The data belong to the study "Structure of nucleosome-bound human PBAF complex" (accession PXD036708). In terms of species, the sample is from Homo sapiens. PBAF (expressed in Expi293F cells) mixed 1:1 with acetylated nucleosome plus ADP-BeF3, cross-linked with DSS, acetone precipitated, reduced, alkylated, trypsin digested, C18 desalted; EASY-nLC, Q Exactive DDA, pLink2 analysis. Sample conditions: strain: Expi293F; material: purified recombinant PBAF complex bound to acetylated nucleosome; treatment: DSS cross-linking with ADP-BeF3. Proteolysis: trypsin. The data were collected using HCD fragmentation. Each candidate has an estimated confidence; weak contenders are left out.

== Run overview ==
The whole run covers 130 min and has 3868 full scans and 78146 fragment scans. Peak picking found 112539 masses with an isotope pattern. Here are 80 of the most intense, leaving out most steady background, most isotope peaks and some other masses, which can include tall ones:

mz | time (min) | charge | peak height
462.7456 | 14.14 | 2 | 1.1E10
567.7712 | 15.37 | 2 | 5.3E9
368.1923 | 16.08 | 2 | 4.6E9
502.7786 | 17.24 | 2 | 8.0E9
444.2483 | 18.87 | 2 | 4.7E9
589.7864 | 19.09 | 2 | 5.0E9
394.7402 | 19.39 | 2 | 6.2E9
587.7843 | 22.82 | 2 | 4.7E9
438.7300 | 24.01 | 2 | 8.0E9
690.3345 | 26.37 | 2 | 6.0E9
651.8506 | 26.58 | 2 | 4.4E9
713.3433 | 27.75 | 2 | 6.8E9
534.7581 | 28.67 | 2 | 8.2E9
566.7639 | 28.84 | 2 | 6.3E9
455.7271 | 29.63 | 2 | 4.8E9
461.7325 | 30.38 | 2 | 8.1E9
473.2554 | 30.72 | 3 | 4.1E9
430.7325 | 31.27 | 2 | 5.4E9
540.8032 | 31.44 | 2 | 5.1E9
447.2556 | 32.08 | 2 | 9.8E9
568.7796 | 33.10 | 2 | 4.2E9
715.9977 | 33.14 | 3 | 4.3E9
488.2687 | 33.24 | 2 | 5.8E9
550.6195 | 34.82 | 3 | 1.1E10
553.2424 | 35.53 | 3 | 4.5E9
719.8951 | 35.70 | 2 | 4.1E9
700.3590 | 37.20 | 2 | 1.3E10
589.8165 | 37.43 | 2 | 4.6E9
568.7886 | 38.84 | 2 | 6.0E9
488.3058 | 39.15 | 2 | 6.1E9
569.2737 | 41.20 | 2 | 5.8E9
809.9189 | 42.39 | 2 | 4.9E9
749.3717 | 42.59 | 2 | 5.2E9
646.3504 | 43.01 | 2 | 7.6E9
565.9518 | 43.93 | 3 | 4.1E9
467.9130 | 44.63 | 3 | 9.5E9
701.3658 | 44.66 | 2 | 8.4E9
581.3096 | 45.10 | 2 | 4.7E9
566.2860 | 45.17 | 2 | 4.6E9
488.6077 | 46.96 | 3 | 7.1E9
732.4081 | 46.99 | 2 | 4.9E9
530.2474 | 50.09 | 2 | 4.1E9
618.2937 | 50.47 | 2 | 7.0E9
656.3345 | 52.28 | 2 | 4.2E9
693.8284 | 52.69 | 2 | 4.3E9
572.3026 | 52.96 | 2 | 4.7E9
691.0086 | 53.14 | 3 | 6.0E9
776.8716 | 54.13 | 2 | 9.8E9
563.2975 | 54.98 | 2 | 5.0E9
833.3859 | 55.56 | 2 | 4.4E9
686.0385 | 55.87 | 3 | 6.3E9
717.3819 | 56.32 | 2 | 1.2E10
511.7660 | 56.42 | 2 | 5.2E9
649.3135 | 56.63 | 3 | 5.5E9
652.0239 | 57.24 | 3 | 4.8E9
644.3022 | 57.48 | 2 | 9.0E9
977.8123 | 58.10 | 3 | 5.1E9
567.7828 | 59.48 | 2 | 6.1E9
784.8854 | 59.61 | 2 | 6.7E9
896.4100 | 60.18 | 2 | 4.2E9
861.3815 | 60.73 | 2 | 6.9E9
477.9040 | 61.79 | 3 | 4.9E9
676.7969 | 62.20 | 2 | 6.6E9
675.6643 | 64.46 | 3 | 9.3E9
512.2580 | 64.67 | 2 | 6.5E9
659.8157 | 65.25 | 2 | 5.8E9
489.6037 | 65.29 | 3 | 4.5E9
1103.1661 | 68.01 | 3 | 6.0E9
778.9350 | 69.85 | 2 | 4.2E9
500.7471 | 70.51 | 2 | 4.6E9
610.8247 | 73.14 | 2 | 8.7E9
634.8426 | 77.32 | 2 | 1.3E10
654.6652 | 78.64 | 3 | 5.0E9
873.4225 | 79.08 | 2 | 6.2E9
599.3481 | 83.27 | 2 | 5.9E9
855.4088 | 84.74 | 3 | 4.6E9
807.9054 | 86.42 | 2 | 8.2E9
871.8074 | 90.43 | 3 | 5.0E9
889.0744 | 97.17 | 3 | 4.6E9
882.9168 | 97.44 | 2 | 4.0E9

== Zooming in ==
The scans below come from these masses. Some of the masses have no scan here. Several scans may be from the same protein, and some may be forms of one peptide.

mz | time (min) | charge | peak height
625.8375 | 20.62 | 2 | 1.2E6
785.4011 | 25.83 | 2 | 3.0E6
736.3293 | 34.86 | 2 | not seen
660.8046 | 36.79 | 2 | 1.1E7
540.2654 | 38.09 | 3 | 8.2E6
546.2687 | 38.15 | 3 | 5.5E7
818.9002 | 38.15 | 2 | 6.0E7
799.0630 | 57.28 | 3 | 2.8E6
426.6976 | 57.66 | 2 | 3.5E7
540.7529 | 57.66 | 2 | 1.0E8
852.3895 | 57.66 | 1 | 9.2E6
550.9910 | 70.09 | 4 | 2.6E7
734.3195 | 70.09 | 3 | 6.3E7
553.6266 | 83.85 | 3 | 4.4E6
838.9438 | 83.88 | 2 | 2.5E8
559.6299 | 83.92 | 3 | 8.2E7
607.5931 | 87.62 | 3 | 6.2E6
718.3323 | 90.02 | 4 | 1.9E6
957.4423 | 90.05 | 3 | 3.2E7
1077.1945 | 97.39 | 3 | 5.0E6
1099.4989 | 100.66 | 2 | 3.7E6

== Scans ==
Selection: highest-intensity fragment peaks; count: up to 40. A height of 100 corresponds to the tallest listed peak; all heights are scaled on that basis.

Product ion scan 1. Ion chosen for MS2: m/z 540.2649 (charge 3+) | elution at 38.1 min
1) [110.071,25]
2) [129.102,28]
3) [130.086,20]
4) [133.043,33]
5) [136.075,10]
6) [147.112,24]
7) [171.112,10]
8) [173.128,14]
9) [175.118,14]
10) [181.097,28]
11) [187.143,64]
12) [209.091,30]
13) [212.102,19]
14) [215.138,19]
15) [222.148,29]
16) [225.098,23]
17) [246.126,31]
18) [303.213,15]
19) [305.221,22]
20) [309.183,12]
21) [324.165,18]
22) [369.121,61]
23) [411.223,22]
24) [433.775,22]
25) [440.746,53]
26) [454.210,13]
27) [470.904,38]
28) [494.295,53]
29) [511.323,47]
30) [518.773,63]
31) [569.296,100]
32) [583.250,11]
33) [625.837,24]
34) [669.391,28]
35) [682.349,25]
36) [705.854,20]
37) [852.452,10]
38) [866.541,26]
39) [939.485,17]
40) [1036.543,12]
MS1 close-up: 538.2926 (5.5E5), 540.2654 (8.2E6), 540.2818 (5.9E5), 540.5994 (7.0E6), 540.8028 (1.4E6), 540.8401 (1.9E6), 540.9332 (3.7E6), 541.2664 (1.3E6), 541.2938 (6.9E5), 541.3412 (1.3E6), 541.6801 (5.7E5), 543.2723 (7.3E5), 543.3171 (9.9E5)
Fragment assignments:
y1-H2O: 129.102
y1-NH3: 130.086
C(cam) immonium: 133.043
Y immonium: 136.075
y1: 147.112
GI internal: 171.112
a2: 181.097
IT-CO internal: 187.143
b2: 209.091
IT internal: 215.138
y2: 303.213
b3: 369.121
y12^3+: 470.904
y9^2+: 518.773
y10^2+: 569.296
b5: 583.250
y11^2+: 625.837
y5: 682.349
y12^2+: 705.854
y7: 852.452
y8: 939.485
y9: 1036.543
Call: (pyro)-EPC(cam)ITPSGITYDRK (0.75)

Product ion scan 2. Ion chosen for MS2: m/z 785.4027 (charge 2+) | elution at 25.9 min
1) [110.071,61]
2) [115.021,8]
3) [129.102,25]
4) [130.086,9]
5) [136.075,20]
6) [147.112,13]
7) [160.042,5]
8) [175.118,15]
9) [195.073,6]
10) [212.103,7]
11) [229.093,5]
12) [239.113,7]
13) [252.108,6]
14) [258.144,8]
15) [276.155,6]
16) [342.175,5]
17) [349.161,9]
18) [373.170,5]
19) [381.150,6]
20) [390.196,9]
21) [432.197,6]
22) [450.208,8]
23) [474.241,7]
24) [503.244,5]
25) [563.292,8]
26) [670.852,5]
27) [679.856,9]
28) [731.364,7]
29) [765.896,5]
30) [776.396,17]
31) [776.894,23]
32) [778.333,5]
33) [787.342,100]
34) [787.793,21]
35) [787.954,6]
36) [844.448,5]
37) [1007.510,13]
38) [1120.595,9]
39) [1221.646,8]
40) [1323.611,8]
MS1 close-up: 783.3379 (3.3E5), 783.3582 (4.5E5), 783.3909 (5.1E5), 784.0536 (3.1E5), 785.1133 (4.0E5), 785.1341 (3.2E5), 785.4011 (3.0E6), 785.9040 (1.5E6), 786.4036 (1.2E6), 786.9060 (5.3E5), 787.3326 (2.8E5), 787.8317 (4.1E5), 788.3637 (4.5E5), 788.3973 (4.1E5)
Fragment assignments:
H immonium: 110.071
y1-H2O: 129.102
y1-NH3: 130.086
Y immonium: 136.075
y1: 147.112
b2-NH3: 195.073
b2: 212.103
NN internal: 229.093
HT internal: 239.113
NH internal: 252.108
y2-H2O: 258.144
y2: 276.155
INN internal: 342.175
b3: 349.161
y3-NH3: 373.170
y3: 390.196
b4-H2O: 432.197
b4: 450.208
b5: 563.292
y11-H2O^2+: 670.852
y11^2+: 679.856
y6: 731.364
precursor-H2O^2+: 776.396
precursor-NH3^2+: 776.894
y7: 844.448
y8: 1007.510
y9: 1120.595
y10: 1221.646
Call: PNHTIYINNLNEK (0.99)

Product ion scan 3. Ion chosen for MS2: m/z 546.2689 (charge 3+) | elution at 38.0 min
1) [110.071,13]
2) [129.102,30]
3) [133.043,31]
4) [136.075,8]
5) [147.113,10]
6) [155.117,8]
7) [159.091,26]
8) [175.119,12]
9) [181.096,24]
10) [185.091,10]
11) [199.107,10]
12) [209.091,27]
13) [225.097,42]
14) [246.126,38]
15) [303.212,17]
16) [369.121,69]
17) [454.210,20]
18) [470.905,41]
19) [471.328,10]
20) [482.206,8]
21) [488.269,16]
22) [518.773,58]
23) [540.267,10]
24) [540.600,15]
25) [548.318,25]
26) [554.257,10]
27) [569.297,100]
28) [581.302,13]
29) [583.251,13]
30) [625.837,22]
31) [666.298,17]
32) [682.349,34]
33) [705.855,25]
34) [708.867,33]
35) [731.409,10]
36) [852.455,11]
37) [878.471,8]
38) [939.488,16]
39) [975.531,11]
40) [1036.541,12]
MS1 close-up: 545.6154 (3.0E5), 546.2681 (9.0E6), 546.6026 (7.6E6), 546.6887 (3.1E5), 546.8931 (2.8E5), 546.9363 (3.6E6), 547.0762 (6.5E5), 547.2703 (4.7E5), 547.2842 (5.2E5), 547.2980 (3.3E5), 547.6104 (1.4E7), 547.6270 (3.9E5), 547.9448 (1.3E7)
Fragment assignments:
y1-H2O: 129.102
C(cam) immonium: 133.043
Y immonium: 136.075
y1: 147.113
PS internal: 185.091
a2: 199.107
b2-H2O: 209.091
y2: 303.212
b3-H2O: 369.121
y12^3+: 470.905
b4-H2O: 482.206
y9^2+: 518.773
precursor-H2O^3+: 540.267
precursor-NH3^3+: 540.600
y10^2+: 569.297
y4: 581.302
b5-H2O: 583.251
y11^2+: 625.837
y5: 682.349
y12^2+: 705.855
y7: 852.455
y8: 939.488
y9: 1036.541
Call: EPC(cam)ITPSGITYDRK (0.99)

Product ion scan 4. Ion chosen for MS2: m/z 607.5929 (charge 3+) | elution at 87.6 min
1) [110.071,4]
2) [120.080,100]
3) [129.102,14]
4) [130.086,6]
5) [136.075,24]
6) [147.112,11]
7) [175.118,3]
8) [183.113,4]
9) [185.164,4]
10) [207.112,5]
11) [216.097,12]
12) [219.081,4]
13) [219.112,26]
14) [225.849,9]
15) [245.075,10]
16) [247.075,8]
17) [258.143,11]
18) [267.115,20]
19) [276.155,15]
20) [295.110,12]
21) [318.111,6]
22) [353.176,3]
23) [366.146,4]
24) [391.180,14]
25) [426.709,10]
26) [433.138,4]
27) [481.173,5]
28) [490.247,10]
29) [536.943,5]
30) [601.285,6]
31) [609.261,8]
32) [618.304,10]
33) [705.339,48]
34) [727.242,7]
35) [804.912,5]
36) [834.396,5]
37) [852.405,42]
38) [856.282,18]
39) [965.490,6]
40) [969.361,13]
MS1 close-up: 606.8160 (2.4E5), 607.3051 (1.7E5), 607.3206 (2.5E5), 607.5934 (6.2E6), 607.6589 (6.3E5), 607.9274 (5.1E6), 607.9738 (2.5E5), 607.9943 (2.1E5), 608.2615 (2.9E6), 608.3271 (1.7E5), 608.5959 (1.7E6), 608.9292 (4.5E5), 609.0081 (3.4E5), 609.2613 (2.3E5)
Fragment assignments:
F immonium: 120.080
y1-H2O: 129.102
y1-NH3: 130.086
Y immonium: 136.075
y1: 147.112
SQ internal: 216.097
DM-CO internal: 219.081
DE internal: 245.075
DM internal: 247.075
y2-H2O: 258.143
a2: 267.115
y2: 276.155
b2: 295.110
MAD internal: 318.111
y6^2+: 353.176
b3: 366.146
y3: 391.180
y7^2+: 426.709
ADMD internal: 433.138
b4: 481.173
y4: 490.247
y5-NH3: 601.285
y5: 618.304
y6: 705.339
b6: 727.242
y7-H2O: 834.396
y7: 852.405
b7: 856.282
y8: 965.490
b8: 969.361
Call: YMADMDELFSQVDEK (0.99)

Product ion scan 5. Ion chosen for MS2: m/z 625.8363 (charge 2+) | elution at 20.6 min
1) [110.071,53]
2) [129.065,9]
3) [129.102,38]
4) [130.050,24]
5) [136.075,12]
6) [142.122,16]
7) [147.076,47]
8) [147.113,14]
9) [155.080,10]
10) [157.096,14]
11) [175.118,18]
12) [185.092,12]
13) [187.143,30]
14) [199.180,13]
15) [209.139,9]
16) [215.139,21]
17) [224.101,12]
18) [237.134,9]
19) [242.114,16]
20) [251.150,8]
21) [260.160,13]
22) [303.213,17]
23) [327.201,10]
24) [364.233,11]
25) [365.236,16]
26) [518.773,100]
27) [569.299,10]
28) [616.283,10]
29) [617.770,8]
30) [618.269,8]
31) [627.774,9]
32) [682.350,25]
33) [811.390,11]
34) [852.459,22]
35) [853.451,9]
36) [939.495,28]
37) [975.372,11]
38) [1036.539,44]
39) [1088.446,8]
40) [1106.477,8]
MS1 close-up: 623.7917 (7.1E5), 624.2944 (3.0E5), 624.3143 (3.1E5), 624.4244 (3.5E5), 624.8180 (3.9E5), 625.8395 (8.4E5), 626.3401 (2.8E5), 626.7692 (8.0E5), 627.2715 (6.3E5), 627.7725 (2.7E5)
Relative to scan 3, this peptide measures about 386.13 Da lighter. Recurring here: that scan's y1, y2, y5, y7, y8, y9, y9^2+ and y10^2+.
Fragment assignments:
y1-H2O: 129.102
Y immonium: 136.075
y1: 147.113
PS-CO internal: 157.096
PS internal: 185.092
a2: 187.143
b2: 215.139
PSG-H2O internal: 224.101
PSG internal: 242.114
y2: 303.213
y9^2+: 518.773
y10^2+: 569.299
y5: 682.350
y7: 852.459
y8: 939.495
y9: 1036.539
Call: ITPSGITYDRK (0.99)

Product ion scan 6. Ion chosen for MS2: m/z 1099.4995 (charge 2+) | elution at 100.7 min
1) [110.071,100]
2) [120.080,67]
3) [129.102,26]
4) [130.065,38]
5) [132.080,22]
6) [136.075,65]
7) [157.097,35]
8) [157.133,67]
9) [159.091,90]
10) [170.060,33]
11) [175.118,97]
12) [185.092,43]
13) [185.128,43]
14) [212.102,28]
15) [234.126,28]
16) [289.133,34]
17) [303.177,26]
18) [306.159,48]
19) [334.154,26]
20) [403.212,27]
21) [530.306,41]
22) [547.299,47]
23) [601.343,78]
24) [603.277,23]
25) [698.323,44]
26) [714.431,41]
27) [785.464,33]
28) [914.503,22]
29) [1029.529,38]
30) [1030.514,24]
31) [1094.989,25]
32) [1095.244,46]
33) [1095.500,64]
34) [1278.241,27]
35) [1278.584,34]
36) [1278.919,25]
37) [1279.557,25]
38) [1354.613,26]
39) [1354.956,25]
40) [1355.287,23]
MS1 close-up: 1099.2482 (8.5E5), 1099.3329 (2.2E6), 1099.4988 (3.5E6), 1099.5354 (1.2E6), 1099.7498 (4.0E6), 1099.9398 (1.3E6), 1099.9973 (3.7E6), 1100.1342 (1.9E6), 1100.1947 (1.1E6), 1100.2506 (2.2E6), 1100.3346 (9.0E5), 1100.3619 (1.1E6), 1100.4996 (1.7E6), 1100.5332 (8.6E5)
Fragment assignments:
Y immonium: 136.075
y1: 175.118
y2: 303.177
y4: 530.306
y5: 601.343
y6: 714.431
y7: 785.464
y8: 914.503
y9: 1029.529
Call: QC(cam)QLEMESYDEAIANLQR (0.90)

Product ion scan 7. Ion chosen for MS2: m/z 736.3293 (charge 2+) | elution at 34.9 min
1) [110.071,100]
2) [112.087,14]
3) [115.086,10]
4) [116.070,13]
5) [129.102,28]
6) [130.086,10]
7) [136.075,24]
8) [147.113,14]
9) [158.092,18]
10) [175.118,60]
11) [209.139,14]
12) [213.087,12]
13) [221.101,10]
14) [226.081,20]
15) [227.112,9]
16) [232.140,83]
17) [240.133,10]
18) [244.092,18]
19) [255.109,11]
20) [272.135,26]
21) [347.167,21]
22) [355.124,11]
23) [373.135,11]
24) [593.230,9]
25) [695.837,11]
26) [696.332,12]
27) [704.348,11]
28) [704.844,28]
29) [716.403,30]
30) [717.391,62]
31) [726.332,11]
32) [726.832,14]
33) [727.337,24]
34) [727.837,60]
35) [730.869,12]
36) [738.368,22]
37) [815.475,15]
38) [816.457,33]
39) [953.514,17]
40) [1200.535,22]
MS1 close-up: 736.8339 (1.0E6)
Fragment assignments:
R-NH3 immonium: 112.087
Y immonium: 136.075
y1-NH3: 158.092
y1: 175.118
b2-NH3: 255.109
b2: 272.135
precursor-H2O^2+: 727.337
y9: 1200.535
Call: RDPMYNEYLDR (0.60)

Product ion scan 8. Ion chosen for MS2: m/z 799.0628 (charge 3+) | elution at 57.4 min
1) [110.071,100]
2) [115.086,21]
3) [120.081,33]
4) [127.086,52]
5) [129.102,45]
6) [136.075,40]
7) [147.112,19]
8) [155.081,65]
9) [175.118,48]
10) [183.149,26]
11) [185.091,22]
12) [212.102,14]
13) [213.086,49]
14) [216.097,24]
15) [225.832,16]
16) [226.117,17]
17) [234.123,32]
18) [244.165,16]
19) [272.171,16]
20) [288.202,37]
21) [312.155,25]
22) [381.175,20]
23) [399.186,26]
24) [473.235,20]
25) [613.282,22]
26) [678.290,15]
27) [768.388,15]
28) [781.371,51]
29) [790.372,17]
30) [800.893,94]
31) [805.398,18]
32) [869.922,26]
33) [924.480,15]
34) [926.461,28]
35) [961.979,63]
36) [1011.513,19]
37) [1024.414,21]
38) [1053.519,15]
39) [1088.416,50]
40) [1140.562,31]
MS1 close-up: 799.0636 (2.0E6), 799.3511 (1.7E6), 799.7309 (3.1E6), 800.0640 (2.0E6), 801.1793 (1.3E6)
Fragment assignments:
H immonium: 110.071
y1: 175.118
y2: 288.202
b5: 473.235
y15^2+: 805.398
y16^2+: 869.922
y8: 924.480
y17^2+: 926.461
y18^2+: 961.979
y19^2+: 1011.513
y9: 1053.519
y10: 1140.562
Call: ASSQVALENANAVSEGVVHEDLR (0.99)

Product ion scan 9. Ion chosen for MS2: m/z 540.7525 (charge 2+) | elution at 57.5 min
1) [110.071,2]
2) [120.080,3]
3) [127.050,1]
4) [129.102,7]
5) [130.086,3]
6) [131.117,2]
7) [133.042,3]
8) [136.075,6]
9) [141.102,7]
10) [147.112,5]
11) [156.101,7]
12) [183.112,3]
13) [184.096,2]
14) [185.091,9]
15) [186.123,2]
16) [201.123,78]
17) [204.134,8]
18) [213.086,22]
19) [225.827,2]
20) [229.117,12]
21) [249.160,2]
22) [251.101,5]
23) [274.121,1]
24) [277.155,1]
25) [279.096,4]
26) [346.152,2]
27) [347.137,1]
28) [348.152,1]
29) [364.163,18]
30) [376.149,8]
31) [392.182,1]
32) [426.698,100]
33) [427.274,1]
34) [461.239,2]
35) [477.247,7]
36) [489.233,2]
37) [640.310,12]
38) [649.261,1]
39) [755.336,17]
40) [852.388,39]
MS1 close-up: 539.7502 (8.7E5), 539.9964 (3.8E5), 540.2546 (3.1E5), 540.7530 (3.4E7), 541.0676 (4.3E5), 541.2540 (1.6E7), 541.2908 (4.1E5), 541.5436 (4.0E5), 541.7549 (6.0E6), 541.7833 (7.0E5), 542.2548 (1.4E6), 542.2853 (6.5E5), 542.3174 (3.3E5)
Fragment assignments:
y1-H2O: 129.102
y1-NH3: 130.086
C(cam) immonium: 133.042
Y immonium: 136.075
y1: 147.112
PD-CO internal: 185.091
y2-H2O: 186.123
a2: 201.123
y2: 204.134
PD internal: 213.086
b2: 229.117
YL-CO internal: 249.160
DY-CO internal: 251.101
LC(cam) internal: 274.121
YL internal: 277.155
DY internal: 279.096
y3-H2O: 346.152
y3-NH3: 347.137
y3: 364.163
PDY internal: 376.149
DYL internal: 392.182
y7^2+: 426.698
y4: 477.247
IPDY internal: 489.233
y5: 640.310
PDYLC(cam) internal: 649.261
y6: 755.336
y7: 852.388
Call: DIPDYLC(cam)GK (0.99)

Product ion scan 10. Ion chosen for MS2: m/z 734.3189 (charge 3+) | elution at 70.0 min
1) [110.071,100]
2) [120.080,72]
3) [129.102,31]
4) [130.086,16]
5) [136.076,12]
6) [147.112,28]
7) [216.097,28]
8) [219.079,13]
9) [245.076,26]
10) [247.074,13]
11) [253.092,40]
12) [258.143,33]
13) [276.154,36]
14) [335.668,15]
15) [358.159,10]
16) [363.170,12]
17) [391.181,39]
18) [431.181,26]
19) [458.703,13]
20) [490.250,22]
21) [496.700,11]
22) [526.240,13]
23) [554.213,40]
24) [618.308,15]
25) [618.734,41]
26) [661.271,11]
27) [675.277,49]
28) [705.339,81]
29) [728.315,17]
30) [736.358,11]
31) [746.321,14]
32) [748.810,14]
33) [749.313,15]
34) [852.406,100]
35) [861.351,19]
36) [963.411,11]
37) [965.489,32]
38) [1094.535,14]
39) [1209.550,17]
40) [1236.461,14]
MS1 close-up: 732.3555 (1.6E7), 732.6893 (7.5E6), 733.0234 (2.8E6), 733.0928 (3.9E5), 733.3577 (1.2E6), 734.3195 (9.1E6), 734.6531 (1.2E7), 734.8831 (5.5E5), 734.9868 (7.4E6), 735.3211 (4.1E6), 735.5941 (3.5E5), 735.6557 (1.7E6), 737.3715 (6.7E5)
Relative to scan 4, this peptide measures about 380.18 Da heavier. Recurring here: that scan's y1, y2, y3, y4, y5, y6, y7 and y8. Moved by the same mass: scan 4's b3 to 746.321 (b6 here), b4 to 861.351 (b7 here), b7 to 1236.461 (b10 here).
Fragment assignments:
H immonium: 110.071
F immonium: 120.080
y1-H2O: 129.102
y1-NH3: 130.086
Y immonium: 136.076
y1: 147.112
SQ internal: 216.097
DM-CO internal: 219.079
DE internal: 245.076
DM internal: 247.074
b2: 253.092
y2-H2O: 258.143
y2: 276.154
DEL internal: 358.159
y3: 391.181
b7^2+: 431.181
y4: 490.250
b8^2+: 496.700
b4-H2O: 526.240
b9^2+: 554.213
y5: 618.308
b10^2+: 618.734
b11^2+: 675.277
y6: 705.339
y12^2+: 728.315
b6: 746.321
b12^2+: 748.810
b12^2+ isotope: 749.313
y7: 852.406
b7: 861.351
b16^2+: 963.411
y8: 965.489
y9: 1094.535
y10: 1209.550
b10: 1236.461
Call: HDKYMADMDELFSQVDEK (0.99)

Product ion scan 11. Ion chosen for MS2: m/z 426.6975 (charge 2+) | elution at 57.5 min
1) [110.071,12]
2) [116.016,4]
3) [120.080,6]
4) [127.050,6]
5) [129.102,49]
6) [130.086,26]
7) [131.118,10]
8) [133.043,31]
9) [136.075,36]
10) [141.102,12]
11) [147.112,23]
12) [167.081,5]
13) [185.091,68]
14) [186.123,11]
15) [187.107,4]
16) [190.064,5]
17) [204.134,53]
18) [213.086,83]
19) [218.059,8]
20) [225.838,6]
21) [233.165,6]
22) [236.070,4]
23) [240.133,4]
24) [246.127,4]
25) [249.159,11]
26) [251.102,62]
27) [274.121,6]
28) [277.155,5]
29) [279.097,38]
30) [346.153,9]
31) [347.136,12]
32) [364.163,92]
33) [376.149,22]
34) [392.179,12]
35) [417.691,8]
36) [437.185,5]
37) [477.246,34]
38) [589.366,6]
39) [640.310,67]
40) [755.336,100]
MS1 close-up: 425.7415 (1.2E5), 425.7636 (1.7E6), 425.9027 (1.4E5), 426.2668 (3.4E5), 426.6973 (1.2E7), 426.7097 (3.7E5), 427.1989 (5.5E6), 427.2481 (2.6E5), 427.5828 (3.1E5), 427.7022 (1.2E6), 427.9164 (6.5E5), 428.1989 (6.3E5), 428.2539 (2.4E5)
Relative to scan 9, this peptide measures about 228.11 Da lighter. The two peak together, so the shorter may have broken off the longer in the ion source. Shared peaks include scan 9's y1, y2, y3, y4, y5 and y6.
Fragment assignments:
y1-H2O: 129.102
y1-NH3: 130.086
C(cam) immonium: 133.043
Y immonium: 136.075
y1: 147.112
a2: 185.091
y2-H2O: 186.123
y2-NH3: 187.107
C(cam)G-CO internal: 190.064
y2: 204.134
b2: 213.086
C(cam)G internal: 218.059
LC(cam)-CO internal: 246.127
YL-CO internal: 249.159
DY-CO internal: 251.102
LC(cam) internal: 274.121
YL internal: 277.155
DY internal: 279.097
y3-H2O: 346.153
y3-NH3: 347.136
y3: 364.163
b3: 376.149
DYL internal: 392.179
precursor-H2O^2+: 417.691
YLC(cam) internal: 437.185
y4: 477.246
y5: 640.310
y6: 755.336
Call: PDYLC(cam)GK (0.99)

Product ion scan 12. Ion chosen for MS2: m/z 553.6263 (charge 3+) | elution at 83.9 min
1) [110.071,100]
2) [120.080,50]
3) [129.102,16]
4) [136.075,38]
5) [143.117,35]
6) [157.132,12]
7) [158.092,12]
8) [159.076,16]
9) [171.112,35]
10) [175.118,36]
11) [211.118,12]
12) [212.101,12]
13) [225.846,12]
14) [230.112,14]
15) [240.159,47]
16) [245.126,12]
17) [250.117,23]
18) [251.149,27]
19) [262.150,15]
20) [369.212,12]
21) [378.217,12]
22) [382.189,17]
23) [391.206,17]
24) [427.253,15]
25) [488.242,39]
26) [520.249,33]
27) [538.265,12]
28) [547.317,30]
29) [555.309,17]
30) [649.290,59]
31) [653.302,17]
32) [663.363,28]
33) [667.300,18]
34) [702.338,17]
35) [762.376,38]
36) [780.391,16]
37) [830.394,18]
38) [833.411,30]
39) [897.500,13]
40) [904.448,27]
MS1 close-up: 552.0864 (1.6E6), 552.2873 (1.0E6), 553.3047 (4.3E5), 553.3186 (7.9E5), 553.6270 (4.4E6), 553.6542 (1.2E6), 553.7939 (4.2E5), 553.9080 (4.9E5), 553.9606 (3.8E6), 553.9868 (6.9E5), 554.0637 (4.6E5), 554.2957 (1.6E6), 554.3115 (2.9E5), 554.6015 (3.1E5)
Fragment assignments: none
Call: none found

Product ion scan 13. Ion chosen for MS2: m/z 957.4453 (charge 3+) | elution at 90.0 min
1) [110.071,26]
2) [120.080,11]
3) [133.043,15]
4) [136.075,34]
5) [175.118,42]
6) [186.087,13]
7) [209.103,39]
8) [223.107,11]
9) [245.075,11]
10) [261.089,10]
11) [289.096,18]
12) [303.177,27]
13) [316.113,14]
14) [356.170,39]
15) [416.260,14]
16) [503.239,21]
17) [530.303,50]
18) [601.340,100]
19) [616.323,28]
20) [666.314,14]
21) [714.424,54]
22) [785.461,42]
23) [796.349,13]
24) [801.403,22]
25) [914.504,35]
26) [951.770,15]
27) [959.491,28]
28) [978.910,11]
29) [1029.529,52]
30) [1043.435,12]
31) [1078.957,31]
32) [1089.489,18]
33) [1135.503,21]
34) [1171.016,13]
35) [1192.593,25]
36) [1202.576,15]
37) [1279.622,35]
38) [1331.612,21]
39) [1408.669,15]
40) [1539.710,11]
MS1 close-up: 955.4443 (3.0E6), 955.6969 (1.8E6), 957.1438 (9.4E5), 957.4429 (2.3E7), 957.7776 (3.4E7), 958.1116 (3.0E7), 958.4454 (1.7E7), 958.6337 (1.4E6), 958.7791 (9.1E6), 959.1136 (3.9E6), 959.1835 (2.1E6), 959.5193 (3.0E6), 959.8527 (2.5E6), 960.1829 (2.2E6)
Against scan 6, the neutral mass is about 672.33 Da heavier. The peaks in common include scan 6's y1, y2, y4, y5, y6, y7, y8 and y9.
Fragment assignments:
H immonium: 110.071
F immonium: 120.080
C(cam) immonium: 133.043
Y immonium: 136.075
y1: 175.118
GQ internal: 186.087
b2: 209.103
DE internal: 245.075
EM internal: 261.089
QC(cam) internal: 289.096
y2: 303.177
DEA internal: 316.113
b3: 356.170
y3: 416.260
b4: 503.239
y4: 530.303
y5: 601.340
b5: 616.323
b11^2+: 666.314
y6: 714.424
y7: 785.461
b13^2+: 796.349
b7: 801.403
y8: 914.504
precursor-NH3^3+: 951.770
b16^2+: 978.910
y9: 1029.529
b17^2+: 1043.435
b18^2+: 1078.957
b9: 1089.489
b19^2+: 1135.503
b20^2+: 1171.016
y10: 1192.593
b10: 1202.576
y11: 1279.622
b11: 1331.612
y12: 1408.669
y13: 1539.710
Call: AHFFLGQC(cam)QLEMESYDEAIANLQR (0.99)

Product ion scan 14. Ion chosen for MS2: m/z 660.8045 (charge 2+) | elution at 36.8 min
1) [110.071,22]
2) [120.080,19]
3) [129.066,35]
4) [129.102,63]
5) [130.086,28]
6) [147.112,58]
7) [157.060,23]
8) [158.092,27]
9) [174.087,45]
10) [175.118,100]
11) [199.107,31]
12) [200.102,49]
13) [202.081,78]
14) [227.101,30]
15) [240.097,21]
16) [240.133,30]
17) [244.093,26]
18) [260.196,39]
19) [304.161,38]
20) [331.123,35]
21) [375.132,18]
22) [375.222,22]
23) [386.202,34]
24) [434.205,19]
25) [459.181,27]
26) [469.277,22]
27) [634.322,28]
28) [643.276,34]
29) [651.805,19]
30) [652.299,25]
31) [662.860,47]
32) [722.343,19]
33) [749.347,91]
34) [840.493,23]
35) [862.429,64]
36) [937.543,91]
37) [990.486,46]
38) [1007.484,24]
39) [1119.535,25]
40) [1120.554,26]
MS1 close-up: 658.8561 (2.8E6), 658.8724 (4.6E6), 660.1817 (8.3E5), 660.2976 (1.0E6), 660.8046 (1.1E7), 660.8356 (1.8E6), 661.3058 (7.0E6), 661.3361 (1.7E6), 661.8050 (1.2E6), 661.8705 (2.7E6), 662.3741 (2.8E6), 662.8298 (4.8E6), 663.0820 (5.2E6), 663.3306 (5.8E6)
Fragment assignments: none
Call: no confident match

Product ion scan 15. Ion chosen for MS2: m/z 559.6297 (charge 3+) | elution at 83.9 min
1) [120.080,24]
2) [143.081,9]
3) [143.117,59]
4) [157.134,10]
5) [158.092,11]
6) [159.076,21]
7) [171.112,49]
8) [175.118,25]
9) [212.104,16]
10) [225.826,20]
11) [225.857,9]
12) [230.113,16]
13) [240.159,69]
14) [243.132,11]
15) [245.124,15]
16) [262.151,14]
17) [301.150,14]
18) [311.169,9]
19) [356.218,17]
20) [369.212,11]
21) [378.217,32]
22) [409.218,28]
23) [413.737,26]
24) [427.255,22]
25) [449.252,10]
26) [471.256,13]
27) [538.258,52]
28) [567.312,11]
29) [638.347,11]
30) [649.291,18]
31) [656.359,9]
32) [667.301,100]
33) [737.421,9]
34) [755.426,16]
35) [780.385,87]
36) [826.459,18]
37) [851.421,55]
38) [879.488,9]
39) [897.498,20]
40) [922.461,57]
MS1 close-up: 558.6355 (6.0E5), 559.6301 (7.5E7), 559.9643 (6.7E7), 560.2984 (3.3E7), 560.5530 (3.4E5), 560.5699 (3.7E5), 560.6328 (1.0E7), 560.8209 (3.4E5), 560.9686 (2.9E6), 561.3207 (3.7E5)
Fragment assignments:
F immonium: 120.080
y1-NH3: 158.092
y1: 175.118
b2: 243.132
y3: 409.218
b7^2+: 413.737
b8^2+: 449.252
b5-H2O: 567.312
y6: 780.385
b7: 826.459
y7: 851.421
b8-H2O: 879.488
b8: 897.498
Call: LEDVKLQAFSHSFR (0.90)

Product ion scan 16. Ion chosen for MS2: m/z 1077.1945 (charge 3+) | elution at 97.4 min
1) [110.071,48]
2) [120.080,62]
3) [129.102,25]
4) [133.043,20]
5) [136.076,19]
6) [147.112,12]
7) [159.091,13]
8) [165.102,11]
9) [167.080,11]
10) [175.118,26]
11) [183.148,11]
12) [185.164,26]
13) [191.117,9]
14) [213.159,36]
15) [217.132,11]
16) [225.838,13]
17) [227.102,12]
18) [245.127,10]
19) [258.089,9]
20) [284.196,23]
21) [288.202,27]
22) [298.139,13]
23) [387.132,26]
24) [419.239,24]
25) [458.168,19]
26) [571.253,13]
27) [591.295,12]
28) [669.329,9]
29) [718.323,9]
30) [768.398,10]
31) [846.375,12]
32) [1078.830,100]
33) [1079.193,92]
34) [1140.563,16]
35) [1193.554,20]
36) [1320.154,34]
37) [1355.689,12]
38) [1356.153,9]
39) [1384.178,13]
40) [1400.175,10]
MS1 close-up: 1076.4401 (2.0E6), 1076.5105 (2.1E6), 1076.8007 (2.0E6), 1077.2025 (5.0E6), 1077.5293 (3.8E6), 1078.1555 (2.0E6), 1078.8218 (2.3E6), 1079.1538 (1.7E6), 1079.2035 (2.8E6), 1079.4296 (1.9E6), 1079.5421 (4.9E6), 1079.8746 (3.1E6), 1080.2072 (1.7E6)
Compared with scan 8, this peptide measures about 834.40 Da heavier. Recurring here: scan 8's y1, y2 and y10.
Fragment assignments:
H immonium: 110.071
F immonium: 120.080
C(cam) immonium: 133.043
y1: 175.118
a2: 185.164
b2: 213.159
b3: 284.196
y2: 288.202
b5: 591.295
y5: 669.329
y6: 768.398
y10: 1140.563
y25^2+: 1320.154
y26^2+: 1400.175
Call: LVAFC(cam)PFASSQVALENANAVSEGVVHEDLR (0.90)

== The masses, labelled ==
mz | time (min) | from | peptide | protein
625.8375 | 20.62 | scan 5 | ITPSGITYDRK | STUB1
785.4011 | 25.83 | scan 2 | PNHTIYINNLNEK | SNRPA
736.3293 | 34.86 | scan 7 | RDPMYNEYLDR (uncertain) | GET4, if the peptide is right
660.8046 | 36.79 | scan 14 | unlabelled | -
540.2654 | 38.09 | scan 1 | (pyro)-EPC(cam)ITPSGITYDRK (uncertain) | STUB1, if the peptide is right
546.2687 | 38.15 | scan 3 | EPC(cam)ITPSGITYDRK | STUB1
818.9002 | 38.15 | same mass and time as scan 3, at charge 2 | EPC(cam)ITPSGITYDRK | STUB1
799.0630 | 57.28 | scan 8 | ASSQVALENANAVSEGVVHEDLR | NOP56
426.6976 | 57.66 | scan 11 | PDYLC(cam)GK | STUB1
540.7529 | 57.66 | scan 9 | DIPDYLC(cam)GK | STUB1
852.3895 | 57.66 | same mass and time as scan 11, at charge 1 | PDYLC(cam)GK | STUB1
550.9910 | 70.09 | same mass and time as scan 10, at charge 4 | HDKYMADMDELFSQVDEK | STUB1
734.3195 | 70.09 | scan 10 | HDKYMADMDELFSQVDEK | STUB1
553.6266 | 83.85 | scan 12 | unlabelled | -
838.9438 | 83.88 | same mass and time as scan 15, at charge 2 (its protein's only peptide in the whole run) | LEDVKLQAFSHSFR | TPD52 (rests on one peptide)
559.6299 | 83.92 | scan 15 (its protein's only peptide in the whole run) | LEDVKLQAFSHSFR | TPD52 (rests on one peptide)
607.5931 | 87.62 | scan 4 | YMADMDELFSQVDEK | STUB1
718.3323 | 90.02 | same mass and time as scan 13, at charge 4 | AHFFLGQC(cam)QLEMESYDEAIANLQR | STUB1
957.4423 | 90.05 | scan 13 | AHFFLGQC(cam)QLEMESYDEAIANLQR | STUB1
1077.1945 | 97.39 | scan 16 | LVAFC(cam)PFASSQVALENANAVSEGVVHEDLR | NOP56
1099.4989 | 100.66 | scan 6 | QC(cam)QLEMESYDEAIANLQR | STUB1

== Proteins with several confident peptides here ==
- Scans 3, 4, 5, 6, 9, 10, 11 and 13: 8 peptides of E3 ubiquitin-protein ligase CHIP (STUB1, Q9UNE7). These scans cover residues 96-119, 204-221, 226-234 and 242-255 of its 303 residues. Scan 1 may belong here too.
- Scans 8 and 16: 2 peptides of Nucleolar protein 56 (NOP56, O00567). These scans cover residues 48-77 of its 594 residues.